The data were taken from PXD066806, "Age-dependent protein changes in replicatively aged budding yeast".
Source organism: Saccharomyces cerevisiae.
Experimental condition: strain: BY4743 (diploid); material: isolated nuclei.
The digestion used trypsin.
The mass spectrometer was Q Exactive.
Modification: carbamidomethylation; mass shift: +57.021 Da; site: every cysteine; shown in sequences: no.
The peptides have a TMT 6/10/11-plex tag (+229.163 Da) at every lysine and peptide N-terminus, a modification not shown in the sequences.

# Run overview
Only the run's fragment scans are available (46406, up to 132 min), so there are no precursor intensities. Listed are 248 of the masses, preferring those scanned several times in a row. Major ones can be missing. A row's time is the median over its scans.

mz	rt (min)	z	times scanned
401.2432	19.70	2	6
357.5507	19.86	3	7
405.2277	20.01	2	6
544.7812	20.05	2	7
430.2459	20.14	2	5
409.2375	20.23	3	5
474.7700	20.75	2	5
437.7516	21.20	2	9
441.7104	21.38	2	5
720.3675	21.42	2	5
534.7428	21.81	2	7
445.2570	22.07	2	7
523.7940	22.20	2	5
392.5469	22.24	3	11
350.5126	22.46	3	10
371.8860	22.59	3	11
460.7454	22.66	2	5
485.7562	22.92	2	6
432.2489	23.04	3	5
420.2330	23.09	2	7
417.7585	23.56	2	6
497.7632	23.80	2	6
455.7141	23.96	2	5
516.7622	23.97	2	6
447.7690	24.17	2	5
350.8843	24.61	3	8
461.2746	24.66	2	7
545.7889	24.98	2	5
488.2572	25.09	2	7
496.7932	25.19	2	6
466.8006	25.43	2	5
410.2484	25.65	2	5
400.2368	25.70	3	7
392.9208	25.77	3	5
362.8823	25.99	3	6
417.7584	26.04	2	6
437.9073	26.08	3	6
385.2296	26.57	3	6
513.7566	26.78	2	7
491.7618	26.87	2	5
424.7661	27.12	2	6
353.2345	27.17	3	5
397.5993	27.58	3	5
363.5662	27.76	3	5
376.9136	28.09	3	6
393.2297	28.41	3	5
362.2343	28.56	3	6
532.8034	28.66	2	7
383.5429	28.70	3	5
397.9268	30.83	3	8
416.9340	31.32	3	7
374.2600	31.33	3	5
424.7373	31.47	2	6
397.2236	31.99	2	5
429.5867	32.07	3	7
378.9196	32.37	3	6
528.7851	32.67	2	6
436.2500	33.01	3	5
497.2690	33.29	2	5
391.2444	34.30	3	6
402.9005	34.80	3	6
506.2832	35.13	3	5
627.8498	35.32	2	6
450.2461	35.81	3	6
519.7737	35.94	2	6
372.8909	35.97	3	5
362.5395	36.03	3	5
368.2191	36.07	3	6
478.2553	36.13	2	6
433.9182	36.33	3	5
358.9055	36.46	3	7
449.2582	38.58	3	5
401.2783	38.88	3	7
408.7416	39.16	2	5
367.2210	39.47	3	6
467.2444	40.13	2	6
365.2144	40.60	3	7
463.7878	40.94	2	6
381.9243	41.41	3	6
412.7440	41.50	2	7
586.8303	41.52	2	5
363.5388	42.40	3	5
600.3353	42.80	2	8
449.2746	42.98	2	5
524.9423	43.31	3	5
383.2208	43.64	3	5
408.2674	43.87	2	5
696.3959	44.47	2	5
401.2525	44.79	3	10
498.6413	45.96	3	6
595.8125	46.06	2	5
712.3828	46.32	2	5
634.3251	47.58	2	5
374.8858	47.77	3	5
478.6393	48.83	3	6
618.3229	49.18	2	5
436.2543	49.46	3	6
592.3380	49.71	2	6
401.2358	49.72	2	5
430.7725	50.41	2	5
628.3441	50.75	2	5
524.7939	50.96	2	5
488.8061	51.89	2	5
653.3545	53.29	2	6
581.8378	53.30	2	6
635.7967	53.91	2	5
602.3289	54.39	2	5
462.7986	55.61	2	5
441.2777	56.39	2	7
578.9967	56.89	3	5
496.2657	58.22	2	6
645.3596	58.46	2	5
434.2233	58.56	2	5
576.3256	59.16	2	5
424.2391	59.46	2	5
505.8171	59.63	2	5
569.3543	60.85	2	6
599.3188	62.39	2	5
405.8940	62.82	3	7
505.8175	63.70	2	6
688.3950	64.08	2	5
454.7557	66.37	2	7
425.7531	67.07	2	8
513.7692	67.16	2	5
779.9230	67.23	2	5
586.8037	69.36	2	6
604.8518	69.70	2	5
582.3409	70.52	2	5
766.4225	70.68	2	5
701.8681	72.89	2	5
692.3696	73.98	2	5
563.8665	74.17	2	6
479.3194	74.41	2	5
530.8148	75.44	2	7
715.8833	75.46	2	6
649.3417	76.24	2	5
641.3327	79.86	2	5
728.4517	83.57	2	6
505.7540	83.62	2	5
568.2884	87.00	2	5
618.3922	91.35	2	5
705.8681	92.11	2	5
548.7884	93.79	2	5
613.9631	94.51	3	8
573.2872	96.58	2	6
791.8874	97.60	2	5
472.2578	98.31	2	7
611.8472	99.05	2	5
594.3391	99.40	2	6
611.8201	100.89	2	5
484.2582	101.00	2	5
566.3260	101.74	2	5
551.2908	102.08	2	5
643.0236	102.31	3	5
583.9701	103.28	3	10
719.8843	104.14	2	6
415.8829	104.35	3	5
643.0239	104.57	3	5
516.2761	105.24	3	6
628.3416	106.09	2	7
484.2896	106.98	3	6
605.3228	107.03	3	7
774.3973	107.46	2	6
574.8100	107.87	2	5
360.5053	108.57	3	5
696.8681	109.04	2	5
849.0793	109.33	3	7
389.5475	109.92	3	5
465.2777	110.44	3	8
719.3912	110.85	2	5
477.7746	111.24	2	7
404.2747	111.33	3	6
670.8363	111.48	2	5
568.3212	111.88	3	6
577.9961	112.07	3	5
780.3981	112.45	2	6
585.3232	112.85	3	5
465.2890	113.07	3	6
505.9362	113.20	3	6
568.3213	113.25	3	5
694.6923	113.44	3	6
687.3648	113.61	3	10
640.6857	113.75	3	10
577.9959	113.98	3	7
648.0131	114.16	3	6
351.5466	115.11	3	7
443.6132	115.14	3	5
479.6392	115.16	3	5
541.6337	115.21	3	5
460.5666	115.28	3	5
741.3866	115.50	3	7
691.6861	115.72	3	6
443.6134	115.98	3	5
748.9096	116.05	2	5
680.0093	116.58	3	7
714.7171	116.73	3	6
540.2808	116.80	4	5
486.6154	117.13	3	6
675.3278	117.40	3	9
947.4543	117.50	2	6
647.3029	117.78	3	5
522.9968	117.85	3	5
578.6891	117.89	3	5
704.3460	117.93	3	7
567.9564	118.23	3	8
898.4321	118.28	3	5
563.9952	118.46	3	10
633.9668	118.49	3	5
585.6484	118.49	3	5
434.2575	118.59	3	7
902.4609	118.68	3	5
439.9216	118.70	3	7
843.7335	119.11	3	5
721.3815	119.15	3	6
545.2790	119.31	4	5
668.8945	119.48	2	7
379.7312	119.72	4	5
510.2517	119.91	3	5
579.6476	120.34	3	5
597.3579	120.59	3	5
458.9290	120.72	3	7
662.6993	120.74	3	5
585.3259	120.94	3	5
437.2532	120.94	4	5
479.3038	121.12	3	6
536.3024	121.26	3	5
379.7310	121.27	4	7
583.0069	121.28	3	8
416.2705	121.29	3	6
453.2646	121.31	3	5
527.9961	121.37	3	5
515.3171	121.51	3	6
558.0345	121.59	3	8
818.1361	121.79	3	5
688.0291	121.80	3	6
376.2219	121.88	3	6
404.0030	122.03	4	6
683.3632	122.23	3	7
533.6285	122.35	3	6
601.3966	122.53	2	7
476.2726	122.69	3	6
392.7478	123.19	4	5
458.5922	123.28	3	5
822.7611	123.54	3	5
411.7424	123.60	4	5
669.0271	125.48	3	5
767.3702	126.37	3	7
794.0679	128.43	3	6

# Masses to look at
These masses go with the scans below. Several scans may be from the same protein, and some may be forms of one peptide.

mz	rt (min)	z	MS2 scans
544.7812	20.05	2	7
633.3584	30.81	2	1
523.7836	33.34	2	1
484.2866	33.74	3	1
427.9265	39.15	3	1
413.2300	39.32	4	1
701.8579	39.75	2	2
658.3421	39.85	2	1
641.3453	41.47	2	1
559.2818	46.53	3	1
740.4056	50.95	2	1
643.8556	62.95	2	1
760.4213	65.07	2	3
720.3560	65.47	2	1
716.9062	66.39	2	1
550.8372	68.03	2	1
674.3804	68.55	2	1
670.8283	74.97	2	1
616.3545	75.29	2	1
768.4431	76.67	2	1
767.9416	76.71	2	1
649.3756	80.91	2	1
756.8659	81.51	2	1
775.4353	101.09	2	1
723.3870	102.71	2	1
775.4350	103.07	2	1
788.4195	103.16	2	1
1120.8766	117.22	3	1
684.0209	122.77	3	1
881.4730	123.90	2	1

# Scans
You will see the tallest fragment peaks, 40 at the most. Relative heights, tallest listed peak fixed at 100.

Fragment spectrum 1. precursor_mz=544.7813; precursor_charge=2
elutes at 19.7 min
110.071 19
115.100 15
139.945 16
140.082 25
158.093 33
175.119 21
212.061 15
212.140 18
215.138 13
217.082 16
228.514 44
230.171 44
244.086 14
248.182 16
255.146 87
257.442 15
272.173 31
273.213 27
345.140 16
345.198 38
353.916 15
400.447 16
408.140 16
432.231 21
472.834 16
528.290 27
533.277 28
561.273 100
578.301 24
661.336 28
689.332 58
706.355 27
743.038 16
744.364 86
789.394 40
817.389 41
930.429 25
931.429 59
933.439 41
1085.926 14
Ions assigned: y1-NH3 = 158.093, y1 = 175.119, SE internal = 217.082, tag ion = 230.171, y2-NH3 = 255.146, y2 = 272.173, SEQ internal = 345.140, b1 = 345.198, b2 = 432.231, y4 = 528.290, a3 = 533.277, b3 = 561.273, a4 = 661.336, b4 = 689.332, y6 = 744.364, a5 = 789.394, b5 = 817.389
Leading candidate: DSEQQPR (near certain)

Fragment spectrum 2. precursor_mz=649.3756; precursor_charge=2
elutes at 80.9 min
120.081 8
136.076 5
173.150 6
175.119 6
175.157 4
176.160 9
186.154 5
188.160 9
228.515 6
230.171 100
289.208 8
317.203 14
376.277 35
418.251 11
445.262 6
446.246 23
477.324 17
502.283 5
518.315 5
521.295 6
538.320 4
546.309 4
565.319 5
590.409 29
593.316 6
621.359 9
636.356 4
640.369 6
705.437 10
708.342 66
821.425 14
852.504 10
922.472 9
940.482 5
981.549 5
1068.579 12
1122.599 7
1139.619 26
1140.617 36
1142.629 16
Ions assigned: F immonium = 120.081, tag ion = 230.171, a1 = 289.208, b1 = 317.203, y1 = 376.277, a2 = 418.251, b2 = 446.246, y2 = 477.324, a3 = 565.319, y3 = 590.409, b3 = 593.316, p-H2O++ = 640.369, y4 = 705.437, b4 = 708.342, b5 = 821.425, y5 = 852.504, b6 = 922.472, y6 = 981.549
Leading candidate: SEFDLTK (near certain)

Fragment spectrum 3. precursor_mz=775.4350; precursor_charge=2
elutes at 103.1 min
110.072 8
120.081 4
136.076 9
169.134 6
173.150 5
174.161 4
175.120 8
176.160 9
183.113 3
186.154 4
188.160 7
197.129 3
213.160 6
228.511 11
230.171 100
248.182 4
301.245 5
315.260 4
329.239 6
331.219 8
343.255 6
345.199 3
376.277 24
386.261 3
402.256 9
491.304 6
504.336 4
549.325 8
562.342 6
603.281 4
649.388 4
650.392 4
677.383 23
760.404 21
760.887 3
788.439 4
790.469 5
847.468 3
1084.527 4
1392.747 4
Ions assigned: F immonium = 120.081, tag ion = 230.171, b1 = 331.219, y1 = 376.277, b2 = 402.256, y2 = 491.304, b3 = 549.325, a4 = 649.388, b4 = 677.383, y5 = 760.404, b5 = 790.469
Leading candidate: TAFQIPGDDK (near certain)

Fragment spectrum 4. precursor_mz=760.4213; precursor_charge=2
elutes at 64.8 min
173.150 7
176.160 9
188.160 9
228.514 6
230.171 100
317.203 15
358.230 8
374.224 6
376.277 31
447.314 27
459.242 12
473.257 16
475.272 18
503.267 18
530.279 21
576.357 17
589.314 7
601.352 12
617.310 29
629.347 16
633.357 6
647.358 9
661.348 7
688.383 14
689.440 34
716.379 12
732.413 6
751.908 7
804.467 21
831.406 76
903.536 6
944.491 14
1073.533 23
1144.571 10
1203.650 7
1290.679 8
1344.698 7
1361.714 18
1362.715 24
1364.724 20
Ions assigned: tag ion = 230.171, b1 = 317.203, b2 = 374.224, y1 = 376.277, y2 = 447.314, a3 = 475.272, b3 = 503.267, y3 = 576.357, a4 = 589.314, b4 = 617.310, a5 = 688.383, y4 = 689.440, b5 = 716.379, p-NH3++ = 751.908, y5 = 804.467, b6 = 831.406, y6 = 903.536, b7 = 944.491, b8 = 1073.533, b9 = 1144.571, y9 = 1203.650
Leading candidate: SGENVDIEAK (near certain)

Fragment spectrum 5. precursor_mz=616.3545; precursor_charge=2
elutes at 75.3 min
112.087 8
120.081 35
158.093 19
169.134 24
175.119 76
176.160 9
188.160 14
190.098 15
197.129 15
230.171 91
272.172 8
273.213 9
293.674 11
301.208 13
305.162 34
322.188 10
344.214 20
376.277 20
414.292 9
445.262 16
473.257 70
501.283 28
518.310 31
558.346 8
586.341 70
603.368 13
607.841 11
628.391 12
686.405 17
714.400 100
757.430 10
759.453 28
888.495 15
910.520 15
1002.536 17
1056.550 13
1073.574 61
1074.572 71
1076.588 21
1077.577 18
Ions assigned: R-NH3 immonium = 112.087, F immonium = 120.081, y1-NH3 = 158.093, PV-CO internal = 169.134, y1 = 175.119, PV internal = 197.129, tag ion = 230.171, y2-NH3 = 305.162, y2 = 322.188, b1 = 344.214, a2 = 445.262, b2 = 473.257, y4-NH3 = 501.283, y4 = 518.310, a3 = 558.346, b3 = 586.341, p-NH3++ = 607.841, a4 = 686.405, b4 = 714.400, y6 = 759.453, y7 = 888.495, b6 = 910.520
Leading candidate: NELQPVFR (near certain)

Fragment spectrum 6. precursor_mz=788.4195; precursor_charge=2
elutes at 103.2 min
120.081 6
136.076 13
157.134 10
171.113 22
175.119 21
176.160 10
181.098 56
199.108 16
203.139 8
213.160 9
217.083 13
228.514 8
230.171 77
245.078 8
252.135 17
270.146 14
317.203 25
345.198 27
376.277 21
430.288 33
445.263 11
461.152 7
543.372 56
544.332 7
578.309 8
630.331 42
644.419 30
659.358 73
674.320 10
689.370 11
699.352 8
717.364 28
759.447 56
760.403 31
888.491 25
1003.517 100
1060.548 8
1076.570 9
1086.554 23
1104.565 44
Ions assigned: TP-CO internal = 171.113, TP-H2O internal = 181.098, TP internal = 199.108, y2 = 203.139, TD internal = 217.083, tag ion = 230.171, DE internal = 245.078, PTA-H2O internal = 252.135, PTA internal = 270.146, b1 = 317.203, b2 = 430.288, TDED internal = 461.152, b3 = 543.372, b4 = 644.419, b5 = 759.447, b6 = 888.491, b7 = 1003.517, a8 = 1076.570, b8-H2O = 1086.554, b8 = 1104.565
Leading candidate: SLITDEDTPTAIA (near certain)

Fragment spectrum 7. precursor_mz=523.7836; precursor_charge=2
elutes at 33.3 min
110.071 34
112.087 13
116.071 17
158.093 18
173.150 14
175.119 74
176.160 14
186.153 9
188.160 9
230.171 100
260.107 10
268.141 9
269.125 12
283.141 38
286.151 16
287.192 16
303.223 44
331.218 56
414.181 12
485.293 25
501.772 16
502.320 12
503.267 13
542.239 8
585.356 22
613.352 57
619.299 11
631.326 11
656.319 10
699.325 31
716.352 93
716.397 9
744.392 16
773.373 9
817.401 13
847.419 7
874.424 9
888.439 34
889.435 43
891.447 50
Ions assigned: R-NH3 immonium = 112.087, y1-NH3 = 158.093, y1 = 175.119, tag ion = 230.171, QM internal = 260.107, PGQ internal = 283.141, y2-NH3 = 286.151, a1 = 303.223, b1 = 331.218, PGQM internal = 414.181, b3 = 485.293, PGQMQ internal = 542.239, a4 = 585.356, b4 = 613.352, y5 = 619.299, y6-NH3 = 699.325, y6 = 716.352, a5 = 716.397, b5 = 744.392
Leading candidate: TPGQMQR (near certain)

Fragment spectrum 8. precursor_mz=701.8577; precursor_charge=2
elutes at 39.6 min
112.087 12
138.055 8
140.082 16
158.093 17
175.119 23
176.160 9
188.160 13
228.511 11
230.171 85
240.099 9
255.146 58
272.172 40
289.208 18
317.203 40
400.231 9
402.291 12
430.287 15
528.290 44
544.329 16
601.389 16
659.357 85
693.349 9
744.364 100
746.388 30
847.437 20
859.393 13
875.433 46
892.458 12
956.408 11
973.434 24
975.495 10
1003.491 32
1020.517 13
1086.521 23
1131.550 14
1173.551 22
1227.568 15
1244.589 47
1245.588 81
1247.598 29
Relative to scan 1, the neutral mass is about 314.15 Da heavier. Recurring here: that scan's y1, y2, y4 and y6. Shifted by that mass: scan 1's b1 to 659.357 (b4 here), b2 to 746.388 (b5 here), b3 to 875.433 (b6 here), b4 to 1003.491 (b7 here), b5 to 1131.550 (b8 here).
Ions assigned: R-NH3 immonium = 112.087, y1-NH3 = 158.093, y1 = 175.119, tag ion = 230.171, y2-NH3 = 255.146, y2 = 272.172, a1 = 289.208, b1 = 317.203, y3 = 400.231, a2 = 402.291, b2 = 430.287, y4 = 528.290, b3 = 544.329, b4 = 659.357, p-NH3++ = 693.349, y6 = 744.364, b5 = 746.388, a6 = 847.437, y7 = 859.393, b6 = 875.433, y8-NH3 = 956.408, y8 = 973.434, a7 = 975.495, b7 = 1003.491, y9 = 1086.521, b8 = 1131.550
Leading candidate: SINDSEQQPR (near certain)

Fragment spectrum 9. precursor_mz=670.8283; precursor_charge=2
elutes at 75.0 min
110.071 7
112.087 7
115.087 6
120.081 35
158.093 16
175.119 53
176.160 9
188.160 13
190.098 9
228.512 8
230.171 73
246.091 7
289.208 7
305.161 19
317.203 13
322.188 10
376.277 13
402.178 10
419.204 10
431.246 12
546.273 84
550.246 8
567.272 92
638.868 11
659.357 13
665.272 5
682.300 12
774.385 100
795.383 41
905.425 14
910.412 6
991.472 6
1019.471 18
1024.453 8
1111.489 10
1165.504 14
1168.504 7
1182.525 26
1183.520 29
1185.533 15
Ions assigned: R-NH3 immonium = 112.087, F immonium = 120.081, y1-NH3 = 158.093, y1 = 175.119, tag ion = 230.171, MN internal = 246.091, a1 = 289.208, y2-NH3 = 305.161, b1 = 317.203, y2 = 322.188, y3-NH3 = 419.204, b2 = 431.246, b3 = 546.273, y4-NH3 = 550.246, y4 = 567.272, b4 = 659.357, y5-NH3 = 665.272, y5 = 682.300, b5 = 774.385, y6 = 795.383, b6 = 905.425, y7 = 910.412, a7 = 991.472, b7 = 1019.471, y8 = 1024.453
Leading candidate: SNDIDMNFR (near certain)

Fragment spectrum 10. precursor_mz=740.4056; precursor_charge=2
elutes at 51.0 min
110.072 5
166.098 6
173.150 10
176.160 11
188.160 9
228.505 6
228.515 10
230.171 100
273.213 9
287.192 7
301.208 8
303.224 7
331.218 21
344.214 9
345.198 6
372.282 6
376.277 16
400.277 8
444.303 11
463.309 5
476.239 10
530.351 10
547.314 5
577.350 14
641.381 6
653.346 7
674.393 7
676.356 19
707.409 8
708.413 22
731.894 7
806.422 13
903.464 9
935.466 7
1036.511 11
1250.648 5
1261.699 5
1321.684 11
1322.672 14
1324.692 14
Ions assigned: tag ion = 230.171, a1 = 303.224, b1 = 331.218, y1 = 376.277, b2 = 444.303, y2 = 463.309, y3 = 577.350, b4 = 674.393, p-NH3++ = 731.894, y5 = 806.422, b6 = 903.464, y6 = 935.466, y7 = 1036.511
Leading candidate: TLTENDNSK (near certain)

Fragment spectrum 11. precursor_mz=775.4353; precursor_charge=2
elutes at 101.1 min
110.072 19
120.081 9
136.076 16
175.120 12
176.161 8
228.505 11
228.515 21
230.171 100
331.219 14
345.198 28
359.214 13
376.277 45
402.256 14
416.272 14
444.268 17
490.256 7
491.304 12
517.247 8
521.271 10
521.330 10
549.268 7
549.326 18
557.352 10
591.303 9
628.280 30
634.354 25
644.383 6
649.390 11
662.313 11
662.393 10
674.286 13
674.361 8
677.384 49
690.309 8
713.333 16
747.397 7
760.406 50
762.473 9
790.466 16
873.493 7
The same precursor as scan 3, but 2 min earlier. Recurring here: that scan's b1, b2, b3, b4, b5, y1, y2 and y5.
Ions assigned: F immonium = 120.081, tag ion = 230.171, b1 = 331.219, y1 = 376.277, b2 = 402.256, y2 = 491.304, a3 = 521.330, b3 = 549.326, a4 = 649.390, b4 = 677.384, y5 = 760.406, a5 = 762.473, b5 = 790.466, y6 = 873.493
Leading candidate: TAFQIPGDDK (near certain)

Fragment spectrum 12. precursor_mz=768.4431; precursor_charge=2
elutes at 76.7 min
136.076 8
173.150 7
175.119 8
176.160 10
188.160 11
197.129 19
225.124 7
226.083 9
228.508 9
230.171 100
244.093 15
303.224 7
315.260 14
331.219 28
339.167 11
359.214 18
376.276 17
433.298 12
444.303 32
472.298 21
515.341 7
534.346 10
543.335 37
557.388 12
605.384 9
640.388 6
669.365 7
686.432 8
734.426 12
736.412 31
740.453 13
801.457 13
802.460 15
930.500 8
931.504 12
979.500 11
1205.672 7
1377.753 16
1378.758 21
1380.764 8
Ions assigned: tag ion = 230.171, a1 = 303.224, b1 = 331.219, y1 = 376.276, y2 = 433.298, b2 = 444.303, y3 = 534.346, b3 = 557.388, y4 = 605.384, b4 = 686.432, y5 = 734.426, b5 = 801.457, b5 M+1 = 802.460, b6 = 930.500, b6 M+1 = 931.504
Leading candidate: TLIEDEATGK via the M+1 peak (near certain)

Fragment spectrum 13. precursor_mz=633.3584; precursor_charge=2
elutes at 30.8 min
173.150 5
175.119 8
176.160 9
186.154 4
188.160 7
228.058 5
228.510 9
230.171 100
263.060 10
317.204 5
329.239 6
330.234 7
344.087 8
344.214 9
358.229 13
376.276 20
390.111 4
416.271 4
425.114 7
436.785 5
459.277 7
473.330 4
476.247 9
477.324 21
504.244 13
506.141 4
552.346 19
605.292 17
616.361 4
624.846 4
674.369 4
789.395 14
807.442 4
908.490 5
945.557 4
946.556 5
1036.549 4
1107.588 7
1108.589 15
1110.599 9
Ions assigned: tag ion = 230.171, a1 = 330.234, b1 = 358.229, y1 = 376.276, b2 = 459.277, y2 = 477.324, p-NH3++ = 624.846, b4 = 674.369, b5 = 789.395, y5 = 807.442, y6 = 908.490
Leading candidate: QTSQDTK (near certain)

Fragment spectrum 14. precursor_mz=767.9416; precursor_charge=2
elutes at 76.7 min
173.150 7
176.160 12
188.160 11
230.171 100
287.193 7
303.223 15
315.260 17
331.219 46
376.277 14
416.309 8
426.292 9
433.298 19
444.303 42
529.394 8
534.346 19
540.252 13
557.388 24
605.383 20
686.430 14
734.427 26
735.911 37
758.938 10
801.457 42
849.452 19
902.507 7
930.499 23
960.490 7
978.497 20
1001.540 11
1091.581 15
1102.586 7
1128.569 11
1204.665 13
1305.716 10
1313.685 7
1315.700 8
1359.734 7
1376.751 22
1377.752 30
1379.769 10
Ions assigned: tag ion = 230.171, a1 = 303.223, b1 = 331.219, y1 = 376.277, a2 = 416.309, b2-H2O = 426.292, y2 = 433.298, b2 = 444.303, a3 = 529.394, y3 = 534.346, b3 = 557.388, y4 = 605.383, b4 = 686.430, y5 = 734.427, p-H2O++ = 758.938, b5 = 801.457, y6 = 849.452, a6 = 902.507, b6 = 930.499, y7-H2O = 960.490, y7 = 978.497, b7 = 1001.540, y8 = 1091.581, b8 = 1102.586, y9 = 1204.665
Leading candidate: TLIEDEATGK (near certain)

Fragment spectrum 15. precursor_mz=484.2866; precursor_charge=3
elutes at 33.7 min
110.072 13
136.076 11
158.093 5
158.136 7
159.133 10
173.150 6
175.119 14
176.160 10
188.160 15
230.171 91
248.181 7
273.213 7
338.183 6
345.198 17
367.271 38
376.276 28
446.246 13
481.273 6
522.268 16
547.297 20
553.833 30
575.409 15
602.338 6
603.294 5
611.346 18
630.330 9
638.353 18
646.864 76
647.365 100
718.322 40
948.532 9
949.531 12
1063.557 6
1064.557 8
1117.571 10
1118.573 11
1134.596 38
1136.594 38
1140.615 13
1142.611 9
Ions assigned: tag ion = 230.171, b1 = 345.198, y2++ = 367.271, y1 = 376.276, y6++ = 553.833, b4 = 603.294, b5 = 718.322
Leading candidate: DGSNDKK (very likely)

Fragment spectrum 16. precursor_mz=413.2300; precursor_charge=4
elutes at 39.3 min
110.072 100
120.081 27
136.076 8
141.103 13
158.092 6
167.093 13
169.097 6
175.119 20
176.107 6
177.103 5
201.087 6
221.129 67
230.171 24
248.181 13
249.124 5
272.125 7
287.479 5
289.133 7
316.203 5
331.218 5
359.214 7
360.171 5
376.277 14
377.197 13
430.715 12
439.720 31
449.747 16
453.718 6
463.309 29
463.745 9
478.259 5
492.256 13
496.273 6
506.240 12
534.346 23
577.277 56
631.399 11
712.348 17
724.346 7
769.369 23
Ions assigned: H immonium = 110.072, tag ion = 230.171, y4++ = 316.203, a1 = 331.218, b1 = 359.214, y1 = 376.277, b6++ = 453.718, y2 = 463.309, b2-H2O = 478.259, b2 = 496.273, y3 = 534.346, y4 = 631.399, b4 = 712.348, b5 = 769.369
Leading candidate: EHTDGHIPASK (near certain)

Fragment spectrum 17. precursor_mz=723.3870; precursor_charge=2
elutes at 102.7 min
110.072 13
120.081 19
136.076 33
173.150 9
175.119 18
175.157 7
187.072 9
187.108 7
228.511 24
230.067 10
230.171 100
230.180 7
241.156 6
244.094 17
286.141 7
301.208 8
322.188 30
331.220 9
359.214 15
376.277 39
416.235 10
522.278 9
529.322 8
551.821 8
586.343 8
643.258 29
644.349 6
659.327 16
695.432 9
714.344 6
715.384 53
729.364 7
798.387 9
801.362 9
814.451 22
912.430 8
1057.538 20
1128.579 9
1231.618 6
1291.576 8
Ions assigned: none made
Leading candidate: no confident match

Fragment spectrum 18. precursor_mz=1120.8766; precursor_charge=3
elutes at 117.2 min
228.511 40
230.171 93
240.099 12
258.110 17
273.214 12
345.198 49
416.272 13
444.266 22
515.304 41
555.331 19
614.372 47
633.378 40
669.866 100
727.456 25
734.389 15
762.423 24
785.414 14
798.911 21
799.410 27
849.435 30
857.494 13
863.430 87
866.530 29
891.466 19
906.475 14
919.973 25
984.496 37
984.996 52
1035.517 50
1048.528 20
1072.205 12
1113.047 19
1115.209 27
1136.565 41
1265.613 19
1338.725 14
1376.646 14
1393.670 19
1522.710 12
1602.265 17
Ions assigned: tag ion = 230.171, y2-H2O = 258.110, b1 = 345.198, a2 = 416.272, b2 = 444.266, b3 = 515.304, b8++ = 555.331, b4 = 614.372, y3 = 633.378, b10++ = 669.866, b5 = 727.456, b11++ = 734.389, y4 = 762.423, b12++ = 798.911, b12++ M+1 = 799.410, b13++ = 863.430, b6-NH3 = 866.530, y5 = 891.466, b14++ = 919.973, b15++ = 984.496, b15++ M+1 = 984.996, y7 = 1035.517, b16++ = 1048.528, b17++ = 1113.047, p-NH3+++ = 1115.209, y8 = 1136.565, y9 = 1265.613, b10 = 1338.725, y10-NH3 = 1376.646, y10 = 1393.670, y11 = 1522.710
Leading candidate: DVAVIRPENDEEEIEQETGSEEKQE (near certain)

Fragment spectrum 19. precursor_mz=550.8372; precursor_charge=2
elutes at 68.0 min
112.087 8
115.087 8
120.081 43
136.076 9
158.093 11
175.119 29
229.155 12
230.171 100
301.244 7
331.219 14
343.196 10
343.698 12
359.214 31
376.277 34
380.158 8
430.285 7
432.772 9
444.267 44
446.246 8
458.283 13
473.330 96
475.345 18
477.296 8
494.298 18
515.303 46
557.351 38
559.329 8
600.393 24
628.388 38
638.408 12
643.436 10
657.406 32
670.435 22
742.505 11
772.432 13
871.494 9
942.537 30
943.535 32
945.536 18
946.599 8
Ions assigned: R-NH3 immonium = 112.087, y1-NH3 = 158.093, y1 = 175.119, tag ion = 230.171, a1 = 301.244, b2 = 444.267, b3 = 557.351, y5 = 657.406, b4 = 670.435, y6 = 772.432
Leading candidate: VDIIQQR (near certain)

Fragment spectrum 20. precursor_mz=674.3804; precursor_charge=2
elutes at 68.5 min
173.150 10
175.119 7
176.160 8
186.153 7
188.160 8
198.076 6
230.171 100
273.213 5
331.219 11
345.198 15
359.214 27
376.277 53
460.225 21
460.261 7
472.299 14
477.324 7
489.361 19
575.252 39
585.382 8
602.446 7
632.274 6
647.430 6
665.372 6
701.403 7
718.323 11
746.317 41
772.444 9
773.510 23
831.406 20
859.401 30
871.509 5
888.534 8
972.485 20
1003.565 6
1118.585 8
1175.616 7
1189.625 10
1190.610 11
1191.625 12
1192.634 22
Ions assigned: tag ion = 230.171, b1 = 345.198, y1 = 376.277, b2 = 460.225, y2 = 489.361, b3 = 575.252, y3 = 602.446, b4 = 632.274, p-H2O++ = 665.372, a5 = 718.323, b5 = 746.317, y5 = 773.510, a6 = 831.406, b6 = 859.401, y6-NH3 = 871.509, y6 = 888.534, b7 = 972.485, y7 = 1003.565
Leading candidate: DDDGNLIK (near certain)

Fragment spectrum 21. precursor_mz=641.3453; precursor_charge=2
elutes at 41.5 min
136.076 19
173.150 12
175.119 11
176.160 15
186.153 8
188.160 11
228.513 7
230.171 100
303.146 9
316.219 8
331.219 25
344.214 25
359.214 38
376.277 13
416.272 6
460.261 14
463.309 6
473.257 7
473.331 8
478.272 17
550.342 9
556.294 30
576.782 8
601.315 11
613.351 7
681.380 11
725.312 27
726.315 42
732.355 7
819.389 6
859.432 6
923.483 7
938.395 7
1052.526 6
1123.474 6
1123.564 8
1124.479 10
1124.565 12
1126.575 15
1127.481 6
Ions assigned: tag ion = 230.171, a1 = 331.219, b1 = 359.214, y1 = 376.277, y2 = 463.309, b2 = 473.257, y3 = 550.342, b3 = 601.315, y4 = 681.380, b4 = 732.355, b5 = 819.389, y6 = 923.483
Leading candidate: ENQMSSK (near certain)

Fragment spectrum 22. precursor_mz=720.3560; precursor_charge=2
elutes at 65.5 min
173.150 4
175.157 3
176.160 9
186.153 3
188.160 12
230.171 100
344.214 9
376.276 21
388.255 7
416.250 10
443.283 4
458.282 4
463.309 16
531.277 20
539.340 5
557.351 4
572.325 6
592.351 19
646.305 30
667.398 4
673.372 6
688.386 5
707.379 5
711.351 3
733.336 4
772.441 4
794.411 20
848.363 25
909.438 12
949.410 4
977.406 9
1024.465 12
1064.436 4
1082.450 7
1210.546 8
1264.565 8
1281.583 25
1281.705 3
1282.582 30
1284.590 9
Ions assigned: tag ion = 230.171, y1 = 376.276, a1 = 388.255, b1 = 416.250, y2 = 463.309, b2 = 531.277, y3 = 592.351, b3 = 646.305, y4 = 707.379, p-H2O++ = 711.351, b4 = 733.336, y5 = 794.411, b5 = 848.363, y6 = 909.438, a6 = 949.410, b6 = 977.406, y7 = 1024.465, b7 = 1064.436
Leading candidate: WDDSDESK (near certain)

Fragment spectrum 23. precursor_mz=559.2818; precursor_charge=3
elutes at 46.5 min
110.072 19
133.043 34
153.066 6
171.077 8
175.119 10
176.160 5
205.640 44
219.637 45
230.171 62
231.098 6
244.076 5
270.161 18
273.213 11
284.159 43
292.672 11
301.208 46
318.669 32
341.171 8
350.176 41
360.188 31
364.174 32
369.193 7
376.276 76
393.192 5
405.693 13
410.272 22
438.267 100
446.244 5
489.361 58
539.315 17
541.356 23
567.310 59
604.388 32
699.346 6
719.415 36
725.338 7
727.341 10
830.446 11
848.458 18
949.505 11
Ions assigned: H immonium = 110.072, C(cam) immonium = 133.043, b2++ = 219.637, tag ion = 230.171, TE internal = 231.098, a1 = 273.213, b3++ = 284.159, b1 = 301.208, b4++ = 364.174, y1 = 376.276, b5-H2O++ = 405.693, a2 = 410.272, b2 = 438.267, y2 = 489.361, a3 = 539.315, b3 = 567.310, y3 = 604.388, a4 = 699.346, y4 = 719.415, b4 = 727.341, y5-H2O = 830.446, y5 = 848.458, y6 = 949.505
Leading candidate: AHECTEDDLK (near certain)

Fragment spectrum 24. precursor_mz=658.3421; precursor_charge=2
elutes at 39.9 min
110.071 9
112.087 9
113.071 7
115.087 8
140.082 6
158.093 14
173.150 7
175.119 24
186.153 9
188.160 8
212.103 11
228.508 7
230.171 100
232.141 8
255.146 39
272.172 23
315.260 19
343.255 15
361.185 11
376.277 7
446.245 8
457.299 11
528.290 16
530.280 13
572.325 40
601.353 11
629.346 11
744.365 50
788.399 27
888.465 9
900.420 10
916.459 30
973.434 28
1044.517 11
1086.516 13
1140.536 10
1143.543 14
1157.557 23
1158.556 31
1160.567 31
Compared with scan 8, this peptide measures about 87.03 Da lighter. Shared peaks include scan 8's y1, y2, y4, y6 and y8. Shifted by that mass: scan 8's b2 to 343.255 (b1 here), b3 to 457.299 (b2 here), b4 to 572.325 (b3 here), b6 to 788.399 (b5 here), b7 to 916.459 (b6 here).
Ions assigned: R-NH3 immonium = 112.087, y1-NH3 = 158.093, y1 = 175.119, tag ion = 230.171, y2-NH3 = 255.146, y2 = 272.172, a1 = 315.260, b1 = 343.255, b2 = 457.299, y4 = 528.290, b3 = 572.325, y6 = 744.365, b5 = 788.399, a6 = 888.465, b6 = 916.459, y8 = 973.434, b7 = 1044.517
Leading candidate: INDSEQQPR (near certain)

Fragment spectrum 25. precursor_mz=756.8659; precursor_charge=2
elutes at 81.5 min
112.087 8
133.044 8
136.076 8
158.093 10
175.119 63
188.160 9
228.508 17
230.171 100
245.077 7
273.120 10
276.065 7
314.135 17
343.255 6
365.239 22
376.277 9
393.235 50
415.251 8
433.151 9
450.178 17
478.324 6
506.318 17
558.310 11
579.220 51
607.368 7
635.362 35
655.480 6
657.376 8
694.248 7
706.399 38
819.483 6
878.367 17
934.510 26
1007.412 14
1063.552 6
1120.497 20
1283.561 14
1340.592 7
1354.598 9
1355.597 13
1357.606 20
Ions assigned: R-NH3 immonium = 112.087, C(cam) immonium = 133.044, Y immonium = 136.076, y1-NH3 = 158.093, y1 = 175.119, tag ion = 230.171, DE internal = 245.077, y2-NH3 = 273.120, CD internal = 276.065, a1 = 365.239, b1 = 393.235, y3-NH3 = 433.151, y3 = 450.178, a2 = 478.324, b2 = 506.318, y4 = 579.220, a3 = 607.368, b3 = 635.362, y5 = 694.248, b4 = 706.399, b5 = 819.483, y7 = 878.367, b6 = 934.510, y8 = 1007.412, b7 = 1063.552, y9 = 1120.497
Leading candidate: YIEALDECDR (near certain)

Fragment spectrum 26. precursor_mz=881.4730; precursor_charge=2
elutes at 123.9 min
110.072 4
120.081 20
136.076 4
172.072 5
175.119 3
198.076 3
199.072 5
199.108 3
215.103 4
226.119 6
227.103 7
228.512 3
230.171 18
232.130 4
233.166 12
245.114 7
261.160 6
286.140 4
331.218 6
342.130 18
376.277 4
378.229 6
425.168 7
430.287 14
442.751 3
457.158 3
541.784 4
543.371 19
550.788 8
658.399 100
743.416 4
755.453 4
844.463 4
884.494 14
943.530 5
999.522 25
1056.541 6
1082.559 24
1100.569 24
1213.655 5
Ions assigned: F immonium = 120.081, GN internal = 172.072, PE-CO internal = 199.108, y2-NH3 = 215.103, PE internal = 227.103, tag ion = 230.171, y2 = 232.130, IF-CO internal = 233.166, IF internal = 261.160, b1 = 331.218, DPE internal = 342.130, b2 = 430.287, DPED internal = 457.158, b3 = 543.371, b4 = 658.399, b5 = 755.453, b6 = 884.494, b7 = 999.522, b8-H2O = 1082.559, b8 = 1100.569, b9 = 1213.655
Leading candidate: TVIDPEDTIFIGNV (near certain)

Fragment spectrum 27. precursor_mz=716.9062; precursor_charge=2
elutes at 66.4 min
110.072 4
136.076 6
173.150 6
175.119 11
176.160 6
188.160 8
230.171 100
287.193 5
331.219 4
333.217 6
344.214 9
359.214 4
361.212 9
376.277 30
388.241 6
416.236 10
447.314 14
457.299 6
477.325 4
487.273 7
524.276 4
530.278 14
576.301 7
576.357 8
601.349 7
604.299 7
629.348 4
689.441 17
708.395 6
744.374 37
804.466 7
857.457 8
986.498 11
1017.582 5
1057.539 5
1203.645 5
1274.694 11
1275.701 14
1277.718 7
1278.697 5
Compared with scan 4, this peptide measures about 87.03 Da lighter. The peaks in common include scan 4's y1, y2, y3, y4 and y5. Moved by the same mass: scan 4's b2 to 287.193 (b1 here), b3 to 416.236 (b2 here), b4 to 530.278 (b3 here), b5 to 629.348 (b4 here), b6 to 744.374 (b5 here).
Ions assigned: tag ion = 230.171, b1 = 287.193, y1 = 376.277, a2 = 388.241, b2 = 416.236, y2 = 447.314, b3 = 530.278, y3 = 576.357, a4 = 601.349, b4 = 629.348, y4 = 689.441, p-NH3++ = 708.395, b5 = 744.374, y5 = 804.466, b6 = 857.457, b7 = 986.498, y7 = 1017.582, b8 = 1057.539
Leading candidate: GENVDIEAK (near certain)

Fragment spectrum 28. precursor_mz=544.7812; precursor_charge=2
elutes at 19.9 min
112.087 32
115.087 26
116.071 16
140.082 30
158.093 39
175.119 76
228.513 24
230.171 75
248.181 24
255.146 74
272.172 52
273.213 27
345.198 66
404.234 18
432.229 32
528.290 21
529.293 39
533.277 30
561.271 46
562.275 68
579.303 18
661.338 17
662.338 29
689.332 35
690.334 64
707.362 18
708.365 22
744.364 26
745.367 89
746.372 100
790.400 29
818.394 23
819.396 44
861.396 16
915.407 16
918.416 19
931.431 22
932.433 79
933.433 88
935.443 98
The same precursor as scan 1 and at about the same time. Recurring here: that scan's b1, b2, b3, b4, y1, y2, y4 and y6.
Ions assigned: R-NH3 immonium = 112.087, y1-NH3 = 158.093, y1 = 175.119, tag ion = 230.171, y2-NH3 = 255.146, y2 = 272.172, b1 = 345.198, a2 = 404.234, b2 = 432.229, y4 = 528.290, a3 = 533.277, b3 = 561.271, a4 = 661.338, b4 = 689.332, y6 = 744.364
Leading candidate: DSEQQPR (near certain)

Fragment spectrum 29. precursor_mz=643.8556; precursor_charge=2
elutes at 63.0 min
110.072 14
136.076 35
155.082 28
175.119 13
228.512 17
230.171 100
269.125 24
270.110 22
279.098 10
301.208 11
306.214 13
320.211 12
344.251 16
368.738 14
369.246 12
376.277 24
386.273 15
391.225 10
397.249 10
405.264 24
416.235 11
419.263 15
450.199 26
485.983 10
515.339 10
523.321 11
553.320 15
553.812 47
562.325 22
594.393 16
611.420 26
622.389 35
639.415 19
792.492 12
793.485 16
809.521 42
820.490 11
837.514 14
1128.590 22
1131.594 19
Ions assigned: Y immonium = 136.076, tag ion = 230.171, PGN internal = 269.125, y2-NH3 = 279.098, b5++ = 368.738, b1 = 386.273, b6++ = 419.263, y4 = 450.199, b3-NH3 = 523.321, b9++ = 553.320, a4 = 611.420, b4-NH3 = 622.389, b4 = 639.415, a6 = 809.521, b6-NH3 = 820.490, b6 = 837.514
Leading candidate: RPGVPTPGNY (near certain)

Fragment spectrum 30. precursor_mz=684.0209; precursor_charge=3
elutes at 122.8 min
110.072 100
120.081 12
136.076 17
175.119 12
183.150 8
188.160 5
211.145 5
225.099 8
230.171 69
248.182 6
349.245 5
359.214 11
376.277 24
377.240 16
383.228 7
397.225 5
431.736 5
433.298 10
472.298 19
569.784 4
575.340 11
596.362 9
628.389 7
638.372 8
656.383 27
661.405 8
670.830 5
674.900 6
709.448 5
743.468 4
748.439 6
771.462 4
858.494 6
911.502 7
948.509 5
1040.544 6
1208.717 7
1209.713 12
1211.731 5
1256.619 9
Ions assigned: H immonium = 110.072, Y immonium = 136.076, y1 = 175.119, LP-CO internal = 183.150, LP internal = 211.145, SH internal = 225.099, tag ion = 230.171, b1 = 359.214, b5++ = 397.225, b6-H2O++ = 431.736, b2 = 472.298, b8++ = 569.784, a4 = 628.389, b4-H2O = 638.372, b4 = 656.383, y5 = 661.405, y6 = 748.439, y7 = 911.502, y8 = 1040.544, y10 = 1256.619
Leading candidate: ELPSHSEEYSPLLYR via the M+1 peak (near certain)

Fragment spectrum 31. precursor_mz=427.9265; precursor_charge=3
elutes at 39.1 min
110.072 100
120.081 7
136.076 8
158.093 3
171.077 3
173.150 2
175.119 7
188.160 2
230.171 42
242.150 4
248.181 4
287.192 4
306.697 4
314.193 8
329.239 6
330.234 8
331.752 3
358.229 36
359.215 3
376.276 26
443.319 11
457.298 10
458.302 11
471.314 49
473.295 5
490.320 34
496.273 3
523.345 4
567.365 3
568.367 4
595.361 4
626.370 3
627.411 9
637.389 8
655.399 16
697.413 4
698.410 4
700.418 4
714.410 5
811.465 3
Ions assigned: H immonium = 110.072, tag ion = 230.171, b1 = 287.192, y3++ = 314.193, a2 = 330.234, b2 = 358.229, y1 = 376.276, a3 = 443.319, b3 = 471.314, y2-NH3 = 473.295, y2 = 490.320, b4 = 568.367, b5-H2O = 637.389, b5 = 655.399, y4 = 714.410, y5 = 811.465
Leading candidate: GALPSHNK (near certain)

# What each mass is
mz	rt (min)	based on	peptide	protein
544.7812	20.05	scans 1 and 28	DSEQQPR	SBP1
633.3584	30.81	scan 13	QTSQDTK	RAS2
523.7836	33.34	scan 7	TPGQMQR	SBP1
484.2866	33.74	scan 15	DGSNDKK	VTC2
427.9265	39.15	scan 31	GALPSHNK	RAP1
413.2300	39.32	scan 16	EHTDGHIPASK	SBP1
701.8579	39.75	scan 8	SINDSEQQPR	SBP1
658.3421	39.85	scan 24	INDSEQQPR	SBP1
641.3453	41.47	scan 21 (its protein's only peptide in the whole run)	ENQMSSK	MRPL31 (rests on one peptide)
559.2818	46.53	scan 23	AHECTEDDLK	SBP1
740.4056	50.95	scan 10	TLTENDNSK	RAS2
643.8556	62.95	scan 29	RPGVPTPGNY	RAP1
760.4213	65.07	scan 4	SGENVDIEAK	SBP1
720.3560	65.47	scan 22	WDDSDESK	VTC2
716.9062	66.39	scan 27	GENVDIEAK	SBP1
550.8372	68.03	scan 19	VDIIQQR	VTC2
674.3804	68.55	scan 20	DDDGNLIK	RAP1
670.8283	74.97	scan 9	SNDIDMNFR	VTC2
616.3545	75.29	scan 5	NELQPVFR	VTC2
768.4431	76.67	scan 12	TLIEDEATGK via the M+1 peak	VTC2
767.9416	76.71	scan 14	TLIEDEATGK	VTC2
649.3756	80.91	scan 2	SEFDLTK	VTC2
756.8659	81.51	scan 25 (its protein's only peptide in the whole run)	YIEALDECDR	MGR3 (rests on one peptide)
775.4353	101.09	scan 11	TAFQIPGDDK	VTC2
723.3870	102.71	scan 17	not assigned	-
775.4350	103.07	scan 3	TAFQIPGDDK	VTC2
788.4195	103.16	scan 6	SLITDEDTPTAIA	RAP1
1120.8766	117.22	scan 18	DVAVIRPENDEEEIEQETGSEEKQE	SBP1
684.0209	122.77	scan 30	ELPSHSEEYSPLLYR via the M+1 peak	VTC2
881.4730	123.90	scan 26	TVIDPEDTIFIGNV	SBP1

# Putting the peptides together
- Scans 1, 4, 7, 8, 16, 18, 23, 24, 26, 27 and 28: 10 peptides of Single-stranded nucleic acid-binding protein (SBP1, P10080). These scans cover residues 16-25, 31-54, 73-83, 119-125, 244-253 and 270-294 of its 294 residues.
- Scans 2, 3, 5, 9, 11, 12, 14, 15, 19, 22 and 30: 9 peptides of Vacuolar transporter chaperone complex subunit 2 (VTC2, P43585). These scans cover residues 36-42, 45-52, 152-166, 196-204, 324-340, 394-401, 407-416 and 751-757 of its 828 residues.
- Scans 6, 20, 29 and 31: 4 peptides of DNA-binding protein RAP1 (RAP1, P11938). These scans cover residues 353-360, 430-437, 479-491 and 583-592 of its 827 residues.
- Scans 10 and 13: 2 peptides of Ras-like protein 2 (RAS2, P01120). These scans cover residues 181-196 of its 322 residues.